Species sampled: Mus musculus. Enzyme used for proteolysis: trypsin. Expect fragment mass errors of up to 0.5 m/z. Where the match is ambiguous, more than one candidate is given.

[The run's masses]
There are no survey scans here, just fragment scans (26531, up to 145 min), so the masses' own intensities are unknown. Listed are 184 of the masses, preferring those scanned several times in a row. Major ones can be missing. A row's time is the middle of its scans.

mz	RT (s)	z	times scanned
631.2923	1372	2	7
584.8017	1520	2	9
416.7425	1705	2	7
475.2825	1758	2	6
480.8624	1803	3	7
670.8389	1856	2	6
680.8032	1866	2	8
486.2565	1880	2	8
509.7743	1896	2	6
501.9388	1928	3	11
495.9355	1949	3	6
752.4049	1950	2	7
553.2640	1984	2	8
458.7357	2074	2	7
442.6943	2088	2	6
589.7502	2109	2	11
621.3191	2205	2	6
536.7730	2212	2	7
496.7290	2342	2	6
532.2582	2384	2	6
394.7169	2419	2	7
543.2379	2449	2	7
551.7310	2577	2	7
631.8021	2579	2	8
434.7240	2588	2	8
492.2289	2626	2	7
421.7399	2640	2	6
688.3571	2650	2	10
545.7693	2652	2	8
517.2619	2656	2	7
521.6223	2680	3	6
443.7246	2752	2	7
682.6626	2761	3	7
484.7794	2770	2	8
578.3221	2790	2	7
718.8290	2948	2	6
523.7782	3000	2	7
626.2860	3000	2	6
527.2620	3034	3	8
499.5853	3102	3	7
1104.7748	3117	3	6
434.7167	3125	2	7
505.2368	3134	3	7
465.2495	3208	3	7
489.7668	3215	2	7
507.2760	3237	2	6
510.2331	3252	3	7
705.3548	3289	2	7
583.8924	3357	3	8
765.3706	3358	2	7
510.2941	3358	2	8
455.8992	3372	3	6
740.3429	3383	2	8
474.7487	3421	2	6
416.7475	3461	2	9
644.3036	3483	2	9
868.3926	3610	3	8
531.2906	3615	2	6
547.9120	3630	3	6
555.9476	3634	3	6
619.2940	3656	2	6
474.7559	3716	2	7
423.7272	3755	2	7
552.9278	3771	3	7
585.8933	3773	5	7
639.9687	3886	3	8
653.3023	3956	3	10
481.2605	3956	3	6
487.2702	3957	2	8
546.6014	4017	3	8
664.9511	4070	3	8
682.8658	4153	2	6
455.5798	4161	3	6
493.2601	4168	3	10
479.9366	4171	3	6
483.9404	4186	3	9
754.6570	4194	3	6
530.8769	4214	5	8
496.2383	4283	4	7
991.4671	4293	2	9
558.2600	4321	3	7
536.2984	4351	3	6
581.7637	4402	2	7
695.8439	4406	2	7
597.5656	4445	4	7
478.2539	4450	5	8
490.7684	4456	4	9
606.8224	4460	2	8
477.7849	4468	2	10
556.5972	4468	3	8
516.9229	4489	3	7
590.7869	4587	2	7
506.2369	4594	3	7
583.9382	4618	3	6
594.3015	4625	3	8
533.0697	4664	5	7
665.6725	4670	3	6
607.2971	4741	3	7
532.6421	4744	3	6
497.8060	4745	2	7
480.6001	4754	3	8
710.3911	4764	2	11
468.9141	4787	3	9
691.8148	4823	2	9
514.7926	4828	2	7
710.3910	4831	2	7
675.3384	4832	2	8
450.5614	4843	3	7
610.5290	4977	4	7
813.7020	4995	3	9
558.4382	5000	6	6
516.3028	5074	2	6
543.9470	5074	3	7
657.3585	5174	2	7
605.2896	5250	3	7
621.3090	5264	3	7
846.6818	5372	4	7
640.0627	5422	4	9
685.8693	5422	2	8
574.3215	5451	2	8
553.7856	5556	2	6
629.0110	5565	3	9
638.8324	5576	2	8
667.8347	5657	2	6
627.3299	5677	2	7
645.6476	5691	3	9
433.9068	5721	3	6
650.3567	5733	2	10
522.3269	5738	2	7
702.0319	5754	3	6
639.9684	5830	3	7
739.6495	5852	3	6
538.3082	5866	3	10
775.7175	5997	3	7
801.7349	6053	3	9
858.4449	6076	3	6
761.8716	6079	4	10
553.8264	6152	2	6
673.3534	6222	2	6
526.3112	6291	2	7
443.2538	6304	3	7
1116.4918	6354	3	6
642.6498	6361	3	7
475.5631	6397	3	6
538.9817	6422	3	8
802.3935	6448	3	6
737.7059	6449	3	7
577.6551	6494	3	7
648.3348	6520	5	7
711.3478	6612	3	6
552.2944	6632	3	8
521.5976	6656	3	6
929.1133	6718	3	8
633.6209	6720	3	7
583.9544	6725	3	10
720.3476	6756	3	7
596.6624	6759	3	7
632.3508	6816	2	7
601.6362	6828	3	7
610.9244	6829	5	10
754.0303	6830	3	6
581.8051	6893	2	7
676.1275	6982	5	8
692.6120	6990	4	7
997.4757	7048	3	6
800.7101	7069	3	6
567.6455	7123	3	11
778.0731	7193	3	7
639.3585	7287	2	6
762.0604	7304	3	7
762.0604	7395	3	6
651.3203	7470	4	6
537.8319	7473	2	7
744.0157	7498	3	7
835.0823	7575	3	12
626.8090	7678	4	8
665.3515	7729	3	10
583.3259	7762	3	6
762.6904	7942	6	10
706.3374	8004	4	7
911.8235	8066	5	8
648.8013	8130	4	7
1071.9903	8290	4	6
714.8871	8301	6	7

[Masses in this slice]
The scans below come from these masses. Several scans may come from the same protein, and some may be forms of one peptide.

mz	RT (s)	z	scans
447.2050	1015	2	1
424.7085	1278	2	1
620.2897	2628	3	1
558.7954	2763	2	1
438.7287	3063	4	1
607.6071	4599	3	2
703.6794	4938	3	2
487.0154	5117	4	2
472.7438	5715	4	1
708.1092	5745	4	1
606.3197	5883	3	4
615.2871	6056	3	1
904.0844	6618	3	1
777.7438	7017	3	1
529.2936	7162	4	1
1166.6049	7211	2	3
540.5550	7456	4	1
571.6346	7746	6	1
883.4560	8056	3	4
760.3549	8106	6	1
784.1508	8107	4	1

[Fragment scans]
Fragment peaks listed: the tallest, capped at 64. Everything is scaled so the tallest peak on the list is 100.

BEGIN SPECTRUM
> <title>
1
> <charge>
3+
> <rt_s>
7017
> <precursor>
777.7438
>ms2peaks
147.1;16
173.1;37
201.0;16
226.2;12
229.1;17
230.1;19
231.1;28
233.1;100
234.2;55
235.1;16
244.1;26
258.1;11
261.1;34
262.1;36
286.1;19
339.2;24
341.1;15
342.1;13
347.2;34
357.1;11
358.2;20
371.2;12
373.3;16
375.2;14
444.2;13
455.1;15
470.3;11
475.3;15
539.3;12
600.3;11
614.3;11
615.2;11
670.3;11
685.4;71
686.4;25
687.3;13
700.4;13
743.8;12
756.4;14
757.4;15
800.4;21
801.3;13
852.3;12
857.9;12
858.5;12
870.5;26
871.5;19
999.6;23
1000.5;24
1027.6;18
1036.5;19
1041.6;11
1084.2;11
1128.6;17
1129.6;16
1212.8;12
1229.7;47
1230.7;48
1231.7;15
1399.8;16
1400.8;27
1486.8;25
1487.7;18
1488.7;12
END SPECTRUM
Possible sequences:
  IFNNGADLSGITEENAPLKLSK, 99%
Assigned peaks: 147.1 -> y1 | 234.2 -> y2 | 347.2 -> y3 | 475.3 -> y4 | 685.4 -> y6 | 756.4 -> y7 | 870.5 -> y8 | 999.6 -> y9 | 1128.6 -> y10 | 1229.7 -> y11 | 1399.8 -> y13 | 700.4 -> y13++ | 1486.8 -> y14 | 743.8 -> y14++ | 800.4 -> y15++ | 857.9 -> y16++ | 1036.5 -> y20++ | 261.1 -> b2 | 375.2 -> b3 | 357.1 -> b3-H2O | 600.3 -> b6-NH3 | 1084.2 -> b21-H2O++ | 233.1 -> a2 | 686.4 -> y6 iso1 | 1487.7 -> y14 iso1

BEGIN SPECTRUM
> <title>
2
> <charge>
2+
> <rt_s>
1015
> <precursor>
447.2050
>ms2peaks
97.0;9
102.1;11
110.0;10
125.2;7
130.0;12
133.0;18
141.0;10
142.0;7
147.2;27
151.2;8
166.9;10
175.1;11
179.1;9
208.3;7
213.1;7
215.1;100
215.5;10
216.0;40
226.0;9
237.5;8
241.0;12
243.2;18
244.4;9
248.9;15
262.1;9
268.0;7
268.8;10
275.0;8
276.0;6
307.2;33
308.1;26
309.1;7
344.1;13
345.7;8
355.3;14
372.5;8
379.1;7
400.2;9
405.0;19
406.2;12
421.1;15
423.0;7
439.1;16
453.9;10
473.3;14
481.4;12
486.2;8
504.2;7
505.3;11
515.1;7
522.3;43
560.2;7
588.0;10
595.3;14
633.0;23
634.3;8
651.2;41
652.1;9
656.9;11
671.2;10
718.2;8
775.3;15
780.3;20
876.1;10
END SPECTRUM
Possible sequences:
  IEETNC(+57.02)K, 99%
Assigned peaks: 147.2 -> y1 | 307.2 -> y2 | 421.1 -> y3 | 522.3 -> y4 | 651.2 -> y5 | 780.3 -> y6 | 243.2 -> b2 | 473.3 -> b4 | 504.2 -> y4-H2O | 634.3 -> y5-NH3 | 215.1 -> a2 | 652.1 -> y5 iso1

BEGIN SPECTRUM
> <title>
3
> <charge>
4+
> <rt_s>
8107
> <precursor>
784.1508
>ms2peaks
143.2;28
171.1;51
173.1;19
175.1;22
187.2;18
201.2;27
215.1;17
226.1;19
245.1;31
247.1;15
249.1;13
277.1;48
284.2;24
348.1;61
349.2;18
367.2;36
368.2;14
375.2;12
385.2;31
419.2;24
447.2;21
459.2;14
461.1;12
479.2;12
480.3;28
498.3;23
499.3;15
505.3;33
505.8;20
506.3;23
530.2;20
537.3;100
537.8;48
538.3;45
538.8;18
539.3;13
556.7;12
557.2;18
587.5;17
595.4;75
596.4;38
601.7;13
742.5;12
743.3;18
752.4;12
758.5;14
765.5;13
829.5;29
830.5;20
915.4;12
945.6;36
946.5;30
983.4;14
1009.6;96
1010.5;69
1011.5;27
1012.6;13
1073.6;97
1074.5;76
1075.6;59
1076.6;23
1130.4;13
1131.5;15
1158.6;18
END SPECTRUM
Possible sequences:
  AVLTIDETGTEAAAATVFEAVPM(+15.99)SM(+15.99)PPILR, 90%
Assigned peaks: 175.1 -> y1 | 201.2 -> y3++ | 595.4 -> y5 | 742.5 -> y6 | 829.5 -> y7 | 1073.6 -> y9 | 537.3 -> y9++ | 171.1 -> b2 | 284.2 -> b3 | 385.2 -> b4 | 758.5 -> b16++ | 983.4 -> b10-H2O | 480.3 -> b5-H2O or y4-H2O | 498.3 -> y4 or b5 | 596.4 -> y5 iso1 | 830.5 -> y7 iso1 | 1074.5 -> y9 iso1

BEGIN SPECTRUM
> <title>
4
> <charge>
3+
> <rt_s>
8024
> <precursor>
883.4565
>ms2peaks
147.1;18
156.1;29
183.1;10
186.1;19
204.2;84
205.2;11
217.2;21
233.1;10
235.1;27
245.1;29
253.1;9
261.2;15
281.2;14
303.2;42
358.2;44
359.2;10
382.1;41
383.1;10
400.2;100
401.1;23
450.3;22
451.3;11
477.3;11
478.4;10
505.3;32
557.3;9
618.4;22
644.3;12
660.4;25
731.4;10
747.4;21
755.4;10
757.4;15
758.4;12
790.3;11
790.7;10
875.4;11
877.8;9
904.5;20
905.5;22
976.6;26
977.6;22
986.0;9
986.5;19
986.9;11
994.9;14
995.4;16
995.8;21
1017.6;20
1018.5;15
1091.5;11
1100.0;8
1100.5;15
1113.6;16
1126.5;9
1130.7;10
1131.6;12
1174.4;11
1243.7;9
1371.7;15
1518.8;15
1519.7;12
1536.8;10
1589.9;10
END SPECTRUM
Possible sequences:
  FDHPFLFIIFEEHTQSPIFVGK, 50%
  FDHPFLFIIFEEHTQSPLFVGK, 50%
These differ only by I and L, which have the same mass.
Assigned peaks (best match): 147.1 -> y1 | 204.2 -> y2 | 303.2 -> y3 | 450.3 -> y4 | 660.4 -> y6 | 747.4 -> y7 | 875.4 -> y8 | 976.6 -> y9 | 1113.6 -> y10 | 1371.7 -> y12 | 1518.8 -> y13 | 400.2 -> b3 | 644.3 -> b5 | 757.4 -> b6 | 904.5 -> b7 | 1017.6 -> b8 | 1130.7 -> b9 | 995.4 -> b16++ | 1100.5 -> b18++ | 186.1 -> y2-H2O | 245.1 -> b2-H2O | 382.1 -> b3-H2O | 986.0 -> b16-H2O++ | 235.1 -> a2 | 877.8 -> precursor-H2O+++ | 383.1 -> b3-H2O iso1 | 401.1 -> b3 iso1 | 1018.5 -> b8 iso1 | 1519.7 -> y13 iso1

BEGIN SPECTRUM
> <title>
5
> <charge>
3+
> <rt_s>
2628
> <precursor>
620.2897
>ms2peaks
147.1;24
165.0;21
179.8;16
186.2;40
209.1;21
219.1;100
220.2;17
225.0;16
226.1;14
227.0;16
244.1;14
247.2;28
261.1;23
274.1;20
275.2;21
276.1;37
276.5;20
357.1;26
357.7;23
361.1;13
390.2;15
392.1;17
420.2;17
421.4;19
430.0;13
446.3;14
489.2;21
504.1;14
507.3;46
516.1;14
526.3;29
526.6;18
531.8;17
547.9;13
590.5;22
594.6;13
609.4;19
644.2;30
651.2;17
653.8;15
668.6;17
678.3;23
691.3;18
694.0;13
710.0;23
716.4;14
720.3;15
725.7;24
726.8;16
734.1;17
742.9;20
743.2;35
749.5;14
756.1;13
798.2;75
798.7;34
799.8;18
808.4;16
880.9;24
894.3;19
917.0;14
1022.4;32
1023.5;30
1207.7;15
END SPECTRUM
Possible sequences:
  VFQNYGKYSQHDMNK, 99%
Assigned peaks: 147.1 -> y1 | 261.1 -> y2 | 392.1 -> y3 | 507.3 -> y4 | 644.2 -> y5 | 1022.4 -> y8 | 743.2 -> y12++ | 247.2 -> b2 | 489.2 -> b4 | 244.1 -> y2-NH3 | 357.1 -> b3-H2O | 691.3 -> b6-H2O | 219.1 -> a2

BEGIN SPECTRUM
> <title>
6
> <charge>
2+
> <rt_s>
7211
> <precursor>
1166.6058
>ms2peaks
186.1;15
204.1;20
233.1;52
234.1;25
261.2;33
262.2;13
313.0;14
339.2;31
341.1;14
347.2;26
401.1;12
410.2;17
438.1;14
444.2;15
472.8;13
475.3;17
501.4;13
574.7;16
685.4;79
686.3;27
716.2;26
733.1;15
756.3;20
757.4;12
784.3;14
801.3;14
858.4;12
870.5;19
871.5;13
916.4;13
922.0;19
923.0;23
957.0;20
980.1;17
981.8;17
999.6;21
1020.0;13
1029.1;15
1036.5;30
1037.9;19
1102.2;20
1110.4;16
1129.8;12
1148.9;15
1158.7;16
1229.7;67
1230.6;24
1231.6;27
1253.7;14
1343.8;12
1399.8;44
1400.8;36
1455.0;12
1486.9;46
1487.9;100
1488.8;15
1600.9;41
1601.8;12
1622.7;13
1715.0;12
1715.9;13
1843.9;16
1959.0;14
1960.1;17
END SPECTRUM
Relative to scan 1, the neutral mass is about 0.99 Da heavier. Shared peaks include that scan's y4, y6, y8, y9, y11, y13, y14 and y20++.
Possible sequences:
  IFNN(+0.98)GADLSGITEENAPLKLSK, 80%
  IFNNGADLSGITEEN(+0.98)APLKLSK, 5%
  IFN(+0.98)NGADLSGITEENAPLKLSK, 5%
These differ only in where the modification sits.
Assigned peaks (best match): 234.1 -> y2 | 475.3 -> y4 | 685.4 -> y6 | 870.5 -> y8 | 999.6 -> y9 | 1229.7 -> y11 | 1399.8 -> y13 | 1486.9 -> y14 | 1715.0 -> y16 | 922.0 -> y18++ | 1036.5 -> y20++ | 261.2 -> b2 | 716.2 -> b7-NH3 | 916.4 -> b9-NH3 | 233.1 -> a2 | 347.2 -> y3 or a3 | 686.3 -> y6 iso1 | 871.5 -> y8 iso1 | 1230.6 -> y11 iso1 | 1400.8 -> y13 iso1 | 1715.9 -> y16 iso1

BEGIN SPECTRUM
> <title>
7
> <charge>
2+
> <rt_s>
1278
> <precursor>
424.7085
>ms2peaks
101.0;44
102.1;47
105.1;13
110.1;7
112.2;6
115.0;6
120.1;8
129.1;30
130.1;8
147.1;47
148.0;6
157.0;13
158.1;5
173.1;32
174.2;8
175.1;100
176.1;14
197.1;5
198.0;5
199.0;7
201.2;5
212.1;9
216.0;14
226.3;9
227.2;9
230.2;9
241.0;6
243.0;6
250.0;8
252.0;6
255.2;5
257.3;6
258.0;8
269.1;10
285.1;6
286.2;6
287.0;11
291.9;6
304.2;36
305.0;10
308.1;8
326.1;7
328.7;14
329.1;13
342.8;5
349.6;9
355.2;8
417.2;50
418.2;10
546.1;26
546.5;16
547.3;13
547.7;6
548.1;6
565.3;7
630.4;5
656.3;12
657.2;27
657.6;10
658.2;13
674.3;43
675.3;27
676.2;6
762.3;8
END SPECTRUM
Possible sequences:
  SSQELER, 99%
Assigned peaks: 304.2 -> y2 | 417.2 -> y3 | 546.1 -> y4 | 285.1 -> b3-H2O | 147.1 -> a2 | 157.0 -> b2-H2O or y1-H2O | 175.1 -> y1 or b2 | 656.3 -> b6-H2O or y5-H2O | 657.2 -> b6-NH3 or y5-NH3 | 674.3 -> y5 or b6 | 418.2 -> y3 iso1

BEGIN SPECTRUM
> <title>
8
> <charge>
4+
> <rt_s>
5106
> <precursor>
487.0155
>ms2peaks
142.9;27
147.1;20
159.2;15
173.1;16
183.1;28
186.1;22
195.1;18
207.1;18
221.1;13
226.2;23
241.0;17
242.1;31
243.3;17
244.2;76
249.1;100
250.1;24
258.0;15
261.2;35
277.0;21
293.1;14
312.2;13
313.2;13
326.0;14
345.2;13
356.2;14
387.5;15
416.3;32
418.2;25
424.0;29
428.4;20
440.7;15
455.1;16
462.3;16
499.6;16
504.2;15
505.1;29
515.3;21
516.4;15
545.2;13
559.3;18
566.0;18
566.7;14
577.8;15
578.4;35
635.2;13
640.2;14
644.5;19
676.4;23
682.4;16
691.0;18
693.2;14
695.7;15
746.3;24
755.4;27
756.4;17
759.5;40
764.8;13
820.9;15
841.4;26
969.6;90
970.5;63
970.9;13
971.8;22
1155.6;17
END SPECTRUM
Possible sequences:
  AAYLQEN(+0.98)GKPLDEVLRK, 90%
Assigned peaks: 147.1 -> y1 | 416.3 -> y3 | 515.3 -> y4 | 644.5 -> y5 | 759.5 -> y6 | 969.6 -> y8 | 577.8 -> y10++ | 676.4 -> b6 | 970.5 -> y8 iso1

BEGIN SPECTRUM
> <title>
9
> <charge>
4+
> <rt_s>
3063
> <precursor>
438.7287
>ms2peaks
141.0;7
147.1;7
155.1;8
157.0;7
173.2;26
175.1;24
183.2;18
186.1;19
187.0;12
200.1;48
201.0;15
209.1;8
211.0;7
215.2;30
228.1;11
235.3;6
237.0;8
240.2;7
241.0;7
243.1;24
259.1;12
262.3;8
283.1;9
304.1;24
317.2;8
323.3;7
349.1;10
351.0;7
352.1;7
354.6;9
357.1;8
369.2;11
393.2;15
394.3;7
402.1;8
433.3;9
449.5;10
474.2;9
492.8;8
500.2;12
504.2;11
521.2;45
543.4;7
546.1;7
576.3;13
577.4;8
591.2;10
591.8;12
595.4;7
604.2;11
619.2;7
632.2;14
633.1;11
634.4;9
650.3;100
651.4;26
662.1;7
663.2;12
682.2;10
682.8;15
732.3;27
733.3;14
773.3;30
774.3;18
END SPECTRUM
Possible sequences:
  LEEQAALHKADIEER, 99%
Assigned peaks: 175.1 -> y1 | 304.1 -> y2 | 433.3 -> y3 | 732.3 -> y6 | 591.8 -> y10++ | 243.1 -> b2 | 500.2 -> b4 | 157.0 -> y1-H2O | 369.2 -> b7-H2O++ | 215.2 -> a2 | 733.3 -> y6 iso1

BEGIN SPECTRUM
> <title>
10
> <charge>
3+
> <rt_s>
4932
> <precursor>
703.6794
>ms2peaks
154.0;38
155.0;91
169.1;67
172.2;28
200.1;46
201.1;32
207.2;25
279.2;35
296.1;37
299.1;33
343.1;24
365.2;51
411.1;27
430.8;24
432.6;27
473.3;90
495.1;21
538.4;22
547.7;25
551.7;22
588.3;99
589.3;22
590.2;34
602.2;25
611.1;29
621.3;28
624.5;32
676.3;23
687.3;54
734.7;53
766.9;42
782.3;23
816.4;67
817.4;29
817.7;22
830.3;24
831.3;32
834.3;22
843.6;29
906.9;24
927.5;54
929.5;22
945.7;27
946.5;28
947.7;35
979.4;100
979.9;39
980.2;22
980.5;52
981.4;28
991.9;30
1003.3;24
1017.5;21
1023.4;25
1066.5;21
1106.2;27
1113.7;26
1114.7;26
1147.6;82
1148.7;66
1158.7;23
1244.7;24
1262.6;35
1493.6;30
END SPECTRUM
Possible sequences:
  QALDYEKNPAYEVDVQAR, 90%
Assigned peaks: 473.3 -> y4 | 588.3 -> y5 | 687.3 -> y6 | 816.4 -> y7 | 979.4 -> y8 | 1147.6 -> y10 | 200.1 -> b2 | 946.5 -> y16-H2O++ | 411.1 -> b4-NH3 | 830.3 -> b7-H2O | 589.3 -> y5 iso1 | 817.4 -> y7 iso1 | 1148.7 -> y10 iso1

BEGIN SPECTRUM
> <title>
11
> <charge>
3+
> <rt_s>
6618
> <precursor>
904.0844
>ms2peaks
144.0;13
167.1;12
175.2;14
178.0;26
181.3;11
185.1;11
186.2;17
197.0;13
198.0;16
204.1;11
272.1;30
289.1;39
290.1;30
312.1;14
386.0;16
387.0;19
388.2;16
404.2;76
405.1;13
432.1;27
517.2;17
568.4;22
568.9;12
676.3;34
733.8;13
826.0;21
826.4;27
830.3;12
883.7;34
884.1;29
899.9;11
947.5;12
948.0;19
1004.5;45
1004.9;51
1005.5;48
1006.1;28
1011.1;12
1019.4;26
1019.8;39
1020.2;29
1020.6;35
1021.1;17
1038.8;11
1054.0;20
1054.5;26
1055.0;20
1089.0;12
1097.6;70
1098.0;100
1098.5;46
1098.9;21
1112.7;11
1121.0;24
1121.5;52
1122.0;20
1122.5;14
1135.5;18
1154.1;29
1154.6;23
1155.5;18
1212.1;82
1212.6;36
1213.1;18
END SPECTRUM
Possible sequences:
  C(+57.02)QDLSVNQDLADTDARALYEAGER, 99%
Assigned peaks: 175.2 -> y1 | 181.3 -> y3++ | 432.1 -> y4 | 1135.5 -> y10 | 568.4 -> y10++ | 676.3 -> y12++ | 733.8 -> y13++ | 826.4 -> y15++ | 883.7 -> y16++ | 947.5 -> y17++ | 1004.9 -> y18++ | 1054.0 -> y19++ | 1098.0 -> y20++ | 1154.1 -> y21++ | 1212.1 -> y22++ | 289.1 -> b2 | 404.2 -> b3 | 517.2 -> b4 | 272.1 -> b2-NH3 | 386.0 -> b3-H2O | 387.0 -> b3-NH3 | 405.1 -> b3 iso1

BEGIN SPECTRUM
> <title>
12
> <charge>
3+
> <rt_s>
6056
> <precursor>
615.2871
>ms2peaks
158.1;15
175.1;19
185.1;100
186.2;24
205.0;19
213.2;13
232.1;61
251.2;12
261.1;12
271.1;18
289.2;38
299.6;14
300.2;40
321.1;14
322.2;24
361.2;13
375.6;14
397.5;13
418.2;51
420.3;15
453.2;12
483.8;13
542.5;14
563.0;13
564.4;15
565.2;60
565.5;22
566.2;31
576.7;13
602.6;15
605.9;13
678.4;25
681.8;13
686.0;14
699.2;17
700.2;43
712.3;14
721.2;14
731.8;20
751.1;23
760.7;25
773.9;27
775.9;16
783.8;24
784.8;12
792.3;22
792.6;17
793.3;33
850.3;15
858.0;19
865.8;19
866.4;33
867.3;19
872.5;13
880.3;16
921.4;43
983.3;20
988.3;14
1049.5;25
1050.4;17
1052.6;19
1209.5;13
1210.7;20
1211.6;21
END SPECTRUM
Possible sequences:
  IADFGMC(+57.02)KENIFGEGR, 99%
Assigned peaks: 175.1 -> y1 | 232.1 -> y2 | 361.2 -> y3 | 418.2 -> y4 | 565.2 -> y5 | 678.4 -> y6 | 792.3 -> y7 | 921.4 -> y8 | 1049.5 -> y9 | 1209.5 -> y10 | 699.2 -> y12++ | 865.8 -> y15++ | 185.1 -> b2 | 300.2 -> b3 | 158.1 -> y1-NH3 | 1050.4 -> y9 iso1

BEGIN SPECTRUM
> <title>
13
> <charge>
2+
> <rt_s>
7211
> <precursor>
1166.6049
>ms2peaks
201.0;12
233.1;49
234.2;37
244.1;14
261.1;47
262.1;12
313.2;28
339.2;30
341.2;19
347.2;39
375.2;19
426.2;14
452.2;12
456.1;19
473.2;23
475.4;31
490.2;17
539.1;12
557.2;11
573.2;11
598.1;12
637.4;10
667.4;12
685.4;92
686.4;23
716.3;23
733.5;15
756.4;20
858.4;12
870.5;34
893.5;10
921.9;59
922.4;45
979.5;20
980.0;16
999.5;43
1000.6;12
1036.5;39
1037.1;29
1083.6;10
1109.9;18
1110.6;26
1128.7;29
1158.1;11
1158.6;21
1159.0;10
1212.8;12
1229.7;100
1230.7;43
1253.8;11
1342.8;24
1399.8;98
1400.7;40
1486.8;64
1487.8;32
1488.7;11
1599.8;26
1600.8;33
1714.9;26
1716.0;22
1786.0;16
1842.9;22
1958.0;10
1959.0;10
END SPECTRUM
Compared with scan 1, the neutral mass is about 0.99 Da heavier. The peaks in common include that scan's y7, y8, y9, y10, y11, y13, y14 and y20++.
Possible sequences:
  IFNN(+0.98)GADLSGITEENAPLKLSK, 99%
Assigned peaks: 475.4 -> y4 | 685.4 -> y6 | 756.4 -> y7 | 870.5 -> y8 | 999.5 -> y9 | 1128.7 -> y10 | 1229.7 -> y11 | 1342.8 -> y12 | 1399.8 -> y13 | 1486.8 -> y14 | 1599.8 -> y15 | 1714.9 -> y16 | 858.4 -> y16++ | 1786.0 -> y17 | 893.5 -> y17++ | 1842.9 -> y18 | 921.9 -> y18++ | 1958.0 -> y19 | 979.5 -> y19++ | 1036.5 -> y20++ | 1109.9 -> y21++ | 261.1 -> b2 | 375.2 -> b3 | 490.2 -> b4 | 733.5 -> b7 | 667.4 -> y6-H2O | 473.2 -> b4-NH3 | 716.3 -> b7-NH3 | 233.1 -> a2 | 347.2 -> y3 or a3 | 686.4 -> y6 iso1 | 1000.6 -> y9 iso1 | 1230.7 -> y11 iso1 | 1400.7 -> y13 iso1 | 1487.8 -> y14 iso1 | 1716.0 -> y16 iso1 | 1959.0 -> y19 iso1

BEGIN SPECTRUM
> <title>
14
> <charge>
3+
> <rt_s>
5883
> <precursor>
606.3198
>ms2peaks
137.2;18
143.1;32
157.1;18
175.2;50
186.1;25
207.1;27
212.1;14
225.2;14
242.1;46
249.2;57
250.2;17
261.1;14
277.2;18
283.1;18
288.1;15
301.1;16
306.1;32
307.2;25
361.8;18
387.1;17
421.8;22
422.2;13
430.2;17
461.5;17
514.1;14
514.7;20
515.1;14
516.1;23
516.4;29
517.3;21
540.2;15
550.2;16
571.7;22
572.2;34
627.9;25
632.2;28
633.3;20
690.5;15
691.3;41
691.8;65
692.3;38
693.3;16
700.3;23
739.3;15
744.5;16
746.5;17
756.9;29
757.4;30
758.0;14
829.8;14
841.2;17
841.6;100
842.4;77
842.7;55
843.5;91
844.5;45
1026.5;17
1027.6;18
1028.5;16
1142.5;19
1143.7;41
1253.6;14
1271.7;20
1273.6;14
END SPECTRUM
Against scan 8, this peptide measures about 128.10 Da lighter. Moved by the same mass, divided by the ion's charge: that scan's y5 to 516.4 (y4 here), y8 to 841.6 (y7 here), y10++ to 514.1 (y9++ here).
Possible sequences:
  AAYLQEN(+0.98)GKPLDEVLR, 85%
Assigned peaks: 175.2 -> y1 | 516.4 -> y4 | 744.5 -> y6 | 841.6 -> y7 | 1026.5 -> y9 | 514.1 -> y9++ | 571.7 -> y10++ | 700.3 -> y12++ | 143.1 -> b2 | 306.1 -> b3 | 157.1 -> y1-H2O | 288.1 -> y2 or b3-H2O

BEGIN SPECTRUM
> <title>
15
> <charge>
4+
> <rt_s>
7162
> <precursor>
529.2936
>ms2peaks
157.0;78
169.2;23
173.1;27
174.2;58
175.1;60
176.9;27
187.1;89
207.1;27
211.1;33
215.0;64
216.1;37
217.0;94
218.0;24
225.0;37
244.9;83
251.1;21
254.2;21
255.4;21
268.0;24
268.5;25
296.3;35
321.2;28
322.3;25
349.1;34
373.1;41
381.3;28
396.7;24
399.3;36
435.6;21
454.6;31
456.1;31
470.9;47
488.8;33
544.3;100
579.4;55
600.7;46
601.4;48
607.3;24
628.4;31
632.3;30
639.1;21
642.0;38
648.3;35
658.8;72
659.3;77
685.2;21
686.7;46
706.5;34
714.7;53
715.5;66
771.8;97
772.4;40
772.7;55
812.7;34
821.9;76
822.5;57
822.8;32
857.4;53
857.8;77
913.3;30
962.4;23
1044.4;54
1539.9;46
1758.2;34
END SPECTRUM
Possible sequences:
  GVDEATIIDILTKRTNAQR, 99%
Assigned peaks: 175.1 -> y1 | 244.9 -> y4++ | 544.3 -> y9++ | 600.7 -> y10++ | 658.8 -> y11++ | 714.7 -> y12++ | 771.8 -> y13++ | 821.9 -> y14++ | 857.8 -> y15++ | 157.0 -> b2 | 685.2 -> b13++ | 254.2 -> b3-H2O | 962.4 -> b18-NH3++

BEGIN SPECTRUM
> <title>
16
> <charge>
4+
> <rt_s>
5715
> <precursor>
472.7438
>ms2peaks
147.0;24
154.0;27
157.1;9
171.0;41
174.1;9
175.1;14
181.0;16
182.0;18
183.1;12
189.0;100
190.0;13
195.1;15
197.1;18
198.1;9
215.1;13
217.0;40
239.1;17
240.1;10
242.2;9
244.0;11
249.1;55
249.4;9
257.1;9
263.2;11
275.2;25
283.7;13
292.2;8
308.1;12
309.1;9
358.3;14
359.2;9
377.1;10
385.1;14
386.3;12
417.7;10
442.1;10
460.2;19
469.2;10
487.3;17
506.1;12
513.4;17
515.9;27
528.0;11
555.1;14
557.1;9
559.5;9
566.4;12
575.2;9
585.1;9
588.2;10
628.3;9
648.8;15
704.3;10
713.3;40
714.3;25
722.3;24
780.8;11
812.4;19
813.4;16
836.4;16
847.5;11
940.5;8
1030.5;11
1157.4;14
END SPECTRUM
Possible sequences:
  SEIDM(+15.99)NEIKVFYQKK, 99%
Assigned peaks: 147.0 -> y1 | 275.2 -> y2 | 566.4 -> y4 | 283.7 -> y4++ | 713.3 -> y5 | 812.4 -> y6 | 940.5 -> y7 | 648.8 -> y10++ | 722.3 -> y11++ | 836.4 -> y13++ | 217.0 -> b2 | 588.2 -> b10++ | 189.0 -> a2

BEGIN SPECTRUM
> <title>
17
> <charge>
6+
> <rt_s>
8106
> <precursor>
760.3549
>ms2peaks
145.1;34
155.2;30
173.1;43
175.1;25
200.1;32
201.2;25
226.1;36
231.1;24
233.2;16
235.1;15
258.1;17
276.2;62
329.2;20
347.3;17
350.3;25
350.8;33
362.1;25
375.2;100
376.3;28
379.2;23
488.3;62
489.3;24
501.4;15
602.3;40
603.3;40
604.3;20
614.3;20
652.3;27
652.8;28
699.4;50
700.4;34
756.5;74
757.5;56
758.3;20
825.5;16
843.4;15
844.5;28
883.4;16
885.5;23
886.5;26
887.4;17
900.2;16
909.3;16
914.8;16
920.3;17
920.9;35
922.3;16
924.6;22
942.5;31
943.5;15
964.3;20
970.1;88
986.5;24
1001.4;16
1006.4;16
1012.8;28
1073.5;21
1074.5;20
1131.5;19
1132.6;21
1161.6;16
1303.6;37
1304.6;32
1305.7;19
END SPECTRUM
Possible sequences: no confident match

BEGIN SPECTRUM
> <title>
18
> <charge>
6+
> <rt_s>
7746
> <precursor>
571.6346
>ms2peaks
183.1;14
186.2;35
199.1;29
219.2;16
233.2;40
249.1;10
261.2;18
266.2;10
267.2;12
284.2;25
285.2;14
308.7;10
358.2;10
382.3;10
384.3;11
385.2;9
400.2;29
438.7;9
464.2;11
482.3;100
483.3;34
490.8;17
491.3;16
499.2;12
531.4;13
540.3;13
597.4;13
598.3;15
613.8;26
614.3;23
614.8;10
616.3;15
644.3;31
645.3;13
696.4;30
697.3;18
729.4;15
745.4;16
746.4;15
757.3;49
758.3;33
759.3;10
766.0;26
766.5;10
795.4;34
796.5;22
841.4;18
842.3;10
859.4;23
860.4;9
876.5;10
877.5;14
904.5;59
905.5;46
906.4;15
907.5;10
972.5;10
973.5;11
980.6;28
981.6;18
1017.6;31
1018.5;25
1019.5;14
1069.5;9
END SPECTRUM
Possible sequences:
  FDHPFLFIIFEEHTQSPIFVGKVVDPTHK, 50%
  FDHPFLFIIFEEHTQSPLFVGKVVDPTHK, 50%
These differ only by I and L, which have the same mass.
Assigned peaks (best match): 284.2 -> y2 | 385.2 -> y3 | 482.3 -> y4 | 597.4 -> y5 | 696.4 -> y6 | 795.4 -> y7 | 980.6 -> y9 | 490.8 -> y9++ | 613.8 -> y11++ | 400.2 -> b3 | 249.1 -> b4++ | 644.3 -> b5 | 757.3 -> b6 | 904.5 -> b7 | 1017.6 -> b8 | 266.2 -> y2-H2O | 267.2 -> y2-NH3 | 616.3 -> a5 | 729.4 -> a6 | 876.5 -> a7 | 483.3 -> y4 iso1 | 645.3 -> b5 iso1 | 796.5 -> y7 iso1 | 981.6 -> y9 iso1 | 1018.5 -> b8 iso1

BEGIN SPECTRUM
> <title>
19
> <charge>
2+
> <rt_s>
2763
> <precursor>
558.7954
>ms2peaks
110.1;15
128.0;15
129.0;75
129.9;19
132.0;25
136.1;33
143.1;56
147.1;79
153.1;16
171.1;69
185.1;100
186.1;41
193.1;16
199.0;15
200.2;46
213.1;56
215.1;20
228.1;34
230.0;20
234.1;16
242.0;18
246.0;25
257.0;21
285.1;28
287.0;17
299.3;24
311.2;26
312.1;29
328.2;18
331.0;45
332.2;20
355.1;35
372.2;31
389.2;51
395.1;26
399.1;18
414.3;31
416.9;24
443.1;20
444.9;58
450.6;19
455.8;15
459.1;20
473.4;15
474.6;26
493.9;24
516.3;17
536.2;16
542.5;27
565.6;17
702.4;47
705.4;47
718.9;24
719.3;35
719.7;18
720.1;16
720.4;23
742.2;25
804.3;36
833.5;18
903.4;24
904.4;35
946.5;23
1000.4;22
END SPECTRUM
Possible sequences:
  VANLC(+57.02)GINQK, 85%
Assigned peaks: 147.1 -> y1 | 389.2 -> y3 | 719.3 -> y6 | 416.9 -> y7++ | 946.5 -> y8 | 171.1 -> b2 | 285.1 -> b3 | 129.0 -> y1-H2O | 153.1 -> b2-H2O | 143.1 -> a2

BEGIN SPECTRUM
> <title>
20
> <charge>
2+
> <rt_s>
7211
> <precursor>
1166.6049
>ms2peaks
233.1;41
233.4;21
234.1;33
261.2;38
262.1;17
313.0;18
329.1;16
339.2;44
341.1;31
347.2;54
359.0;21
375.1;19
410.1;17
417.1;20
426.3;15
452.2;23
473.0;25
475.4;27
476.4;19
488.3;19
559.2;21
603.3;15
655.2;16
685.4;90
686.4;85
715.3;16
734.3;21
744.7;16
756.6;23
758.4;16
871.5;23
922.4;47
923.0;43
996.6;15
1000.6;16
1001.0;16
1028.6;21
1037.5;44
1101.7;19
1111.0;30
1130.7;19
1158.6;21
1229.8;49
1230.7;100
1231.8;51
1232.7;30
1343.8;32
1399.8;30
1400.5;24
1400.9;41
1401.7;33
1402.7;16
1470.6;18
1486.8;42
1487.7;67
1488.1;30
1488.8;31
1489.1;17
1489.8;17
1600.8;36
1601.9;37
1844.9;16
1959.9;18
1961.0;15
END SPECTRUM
Same precursor as scan 13 and at about the same time. A modification may sit on another residue here, which would move the fragments between the two sites. The peaks in common include scan 13's b2, b3, y4, y6, y7 and y18++.
Possible sequences:
  IFNNGADLSGITEEN(+0.98)APLKLSK, 98%
Assigned peaks: 475.4 -> y4 | 685.4 -> y6 | 756.6 -> y7 | 871.5 -> y8 | 1000.6 -> y9 | 1230.7 -> y11 | 1343.8 -> y12 | 1400.9 -> y13 | 1487.7 -> y14 | 744.7 -> y14++ | 1600.8 -> y15 | 922.4 -> y18++ | 261.2 -> b2 | 375.1 -> b3 | 329.1 -> y3-H2O | 715.3 -> b7-NH3 | 233.1 -> a2 | 347.2 -> y3 or a3 | 1158.6 -> precursor-NH3++ | 1231.8 -> y11 iso1 | 1401.7 -> y13 iso1 | 1601.9 -> y15 iso1

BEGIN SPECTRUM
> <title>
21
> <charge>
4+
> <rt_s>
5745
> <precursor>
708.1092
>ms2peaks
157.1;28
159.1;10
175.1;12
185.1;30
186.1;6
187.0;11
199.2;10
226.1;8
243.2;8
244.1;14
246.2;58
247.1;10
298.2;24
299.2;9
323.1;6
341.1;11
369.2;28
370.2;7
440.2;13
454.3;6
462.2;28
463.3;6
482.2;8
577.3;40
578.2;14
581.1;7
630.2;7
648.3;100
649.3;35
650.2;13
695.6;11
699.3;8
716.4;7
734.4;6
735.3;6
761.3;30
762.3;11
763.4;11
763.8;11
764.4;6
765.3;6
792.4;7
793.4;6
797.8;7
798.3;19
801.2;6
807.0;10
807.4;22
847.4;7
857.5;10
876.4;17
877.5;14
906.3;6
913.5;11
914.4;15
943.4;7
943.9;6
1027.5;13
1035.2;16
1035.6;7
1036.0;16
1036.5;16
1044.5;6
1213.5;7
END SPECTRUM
Possible sequences:
  ALLALAKGDRC(+57.02)QDLSVNQDLADTDAR, 99%
Assigned peaks: 175.1 -> y1 | 246.2 -> y2 | 462.2 -> y4 | 577.3 -> y5 | 648.3 -> y6 | 761.3 -> y7 | 876.4 -> y8 | 185.1 -> b2 | 298.2 -> b3 | 369.2 -> b4 | 482.2 -> b5 | 763.8 -> b14++ | 807.0 -> b15++ | 913.5 -> b17++ | 1035.2 -> b19++ | 630.2 -> y6-H2O | 847.4 -> b16-H2O++ | 157.1 -> a2 or y1-H2O | 370.2 -> b4 iso1 | 463.3 -> y4 iso1 | 578.2 -> y5 iso1 | 649.3 -> y6 iso1 | 762.3 -> y7 iso1

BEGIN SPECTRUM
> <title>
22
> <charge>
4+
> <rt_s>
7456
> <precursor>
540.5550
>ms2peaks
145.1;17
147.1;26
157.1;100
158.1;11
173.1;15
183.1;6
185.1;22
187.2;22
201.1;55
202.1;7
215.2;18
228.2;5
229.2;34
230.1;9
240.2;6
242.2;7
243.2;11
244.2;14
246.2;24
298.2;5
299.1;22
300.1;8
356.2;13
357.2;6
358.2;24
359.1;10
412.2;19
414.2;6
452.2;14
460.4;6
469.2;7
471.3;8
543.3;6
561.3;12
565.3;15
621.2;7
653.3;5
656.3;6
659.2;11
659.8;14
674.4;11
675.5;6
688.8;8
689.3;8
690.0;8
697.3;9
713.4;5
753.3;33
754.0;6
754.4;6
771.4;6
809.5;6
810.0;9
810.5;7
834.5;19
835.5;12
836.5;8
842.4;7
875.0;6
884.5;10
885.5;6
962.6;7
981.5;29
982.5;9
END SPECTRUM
Possible sequences:
  ALDLELKGDIEKC(+57.02)LTTIVK, 99%
Assigned peaks: 147.1 -> y1 | 246.2 -> y2 | 460.4 -> y4 | 561.3 -> y5 | 674.4 -> y6 | 834.5 -> y7 | 962.6 -> y8 | 689.3 -> y12++ | 753.3 -> y13++ | 809.5 -> y14++ | 659.2 -> y17+++ | 185.1 -> b2 | 228.2 -> y2-H2O | 229.2 -> y2-NH3 | 543.3 -> y5-H2O | 469.2 -> b9-H2O++ | 157.1 -> a2 | 675.5 -> y6 iso1 | 835.5 -> y7 iso1

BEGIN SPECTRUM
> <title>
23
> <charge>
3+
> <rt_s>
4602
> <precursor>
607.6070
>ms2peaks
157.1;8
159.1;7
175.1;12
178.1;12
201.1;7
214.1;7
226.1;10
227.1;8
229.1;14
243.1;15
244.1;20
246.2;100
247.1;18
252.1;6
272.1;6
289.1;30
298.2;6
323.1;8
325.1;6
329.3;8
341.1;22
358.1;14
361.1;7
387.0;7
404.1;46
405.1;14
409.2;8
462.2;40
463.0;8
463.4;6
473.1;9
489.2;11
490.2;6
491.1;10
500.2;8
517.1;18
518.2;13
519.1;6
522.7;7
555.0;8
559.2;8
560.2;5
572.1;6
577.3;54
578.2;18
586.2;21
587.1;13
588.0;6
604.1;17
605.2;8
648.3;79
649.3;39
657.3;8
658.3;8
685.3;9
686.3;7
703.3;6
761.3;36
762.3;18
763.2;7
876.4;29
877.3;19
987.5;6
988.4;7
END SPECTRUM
Against scan 11, the neutral mass is about 889.43 Da lighter. Shared peaks include scan 11's b2, b3, b4 and y1. Moved by the same mass: scan 11's y10 to 246.2 (y2 here).
Possible sequences:
  C(+57.02)QDLSVNQDLADTDAR, 99%
Assigned peaks: 175.1 -> y1 | 246.2 -> y2 | 361.1 -> y3 | 462.2 -> y4 | 577.3 -> y5 | 648.3 -> y6 | 761.3 -> y7 | 876.4 -> y8 | 289.1 -> b2 | 404.1 -> b3 | 517.1 -> b4 | 604.1 -> b5 | 703.3 -> b6 | 409.2 -> b7++ | 473.1 -> b8++ | 157.1 -> y1-H2O | 229.1 -> y2-NH3 | 559.2 -> y5-H2O | 987.5 -> y9-NH3 | 272.1 -> b2-NH3 | 387.0 -> b3-NH3 | 500.2 -> b4-NH3 | 586.2 -> b5-H2O | 685.3 -> b6-H2O | 489.2 -> a4 | 405.1 -> b3 iso1 | 463.0 -> y4 iso1 | 578.2 -> y5 iso1 | 605.2 -> b5 iso1 | 649.3 -> y6 iso1 | 762.3 -> y7 iso1 | 877.3 -> y8 iso1

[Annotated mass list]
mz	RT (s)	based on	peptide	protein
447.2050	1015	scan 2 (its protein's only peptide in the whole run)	IEETNC(+57.02)K	C6 (rests on one peptide)
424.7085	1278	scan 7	SSQELER	Itgb2
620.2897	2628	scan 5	VFQNYGKYSQHDMNK	Anxa1
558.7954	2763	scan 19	VANLC(+57.02)GINQK	Prkcd (or a close relative)
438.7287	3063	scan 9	LEEQAALHKADIEER	Plec
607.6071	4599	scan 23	C(+57.02)QDLSVNQDLADTDAR	Anxa1
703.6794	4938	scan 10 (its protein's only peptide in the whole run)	QALDYEKNPAYEVDVQAR	Pcdh12 (rests on one peptide)
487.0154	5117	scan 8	AAYLQEN(+0.98)GKPLDEVLRK	Anxa1
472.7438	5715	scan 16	SEIDM(+15.99)NEIKVFYQKK	Anxa1
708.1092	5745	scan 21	ALLALAKGDRC(+57.02)QDLSVNQDLADTDAR	Anxa1
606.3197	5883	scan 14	AAYLQEN(+0.98)GKPLDEVLR	Anxa1
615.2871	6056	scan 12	IADFGMC(+57.02)KENIFGEGR	Prkcd
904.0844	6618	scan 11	C(+57.02)QDLSVNQDLADTDARALYEAGER	Anxa1
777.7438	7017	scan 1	IFNNGADLSGITEENAPLKLSK	Serpina1b (or a close relative)
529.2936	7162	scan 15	GVDEATIIDILTKRTNAQR	Anxa1
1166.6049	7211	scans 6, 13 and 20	IFNN(+0.98)GADLSGITEENAPLKLSK	Serpina1b (or a close relative)
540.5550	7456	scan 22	ALDLELKGDIEKC(+57.02)LTTIVK	Anxa1
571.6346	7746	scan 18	FDHPFLFIIFEEHTQSPIFVGKVVDPTHK (I or L uncertain)	Serpina1b (or a close relative)
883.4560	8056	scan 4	FDHPFLFIIFEEHTQSPIFVGK (I or L uncertain)	Serpina1b (or a close relative)
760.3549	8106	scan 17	no label	-
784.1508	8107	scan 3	AVLTIDETGTEAAAATVFEAVPM(+15.99)SM(+15.99)PPILR	Serpina1b

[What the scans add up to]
- Scans 1, 3, 4, 6, 13, 18 and 20: 4 peptides of Alpha-1-antitrypsin 1-2 (Serpina1b, P22599). These scans cover residues 329-350 and 355-413 of its 413 residues. 3 of the peptides could also come from a close relative.
- Scans 5, 8, 11, 14, 15, 16, 21, 22 and 23: 9 peptides of Annexin A1 (Anxa1, P10107). These scans cover residues 59-77, 82-98, 179-212, 236-269 and 304-318 of its 346 residues.
- Scans 12 and 19: 2 peptides of Protein kinase C delta type (Prkcd, P28867). These scans cover residues 276-285 and 487-502 of its 674 residues. 1 of the peptides could also come from a close relative.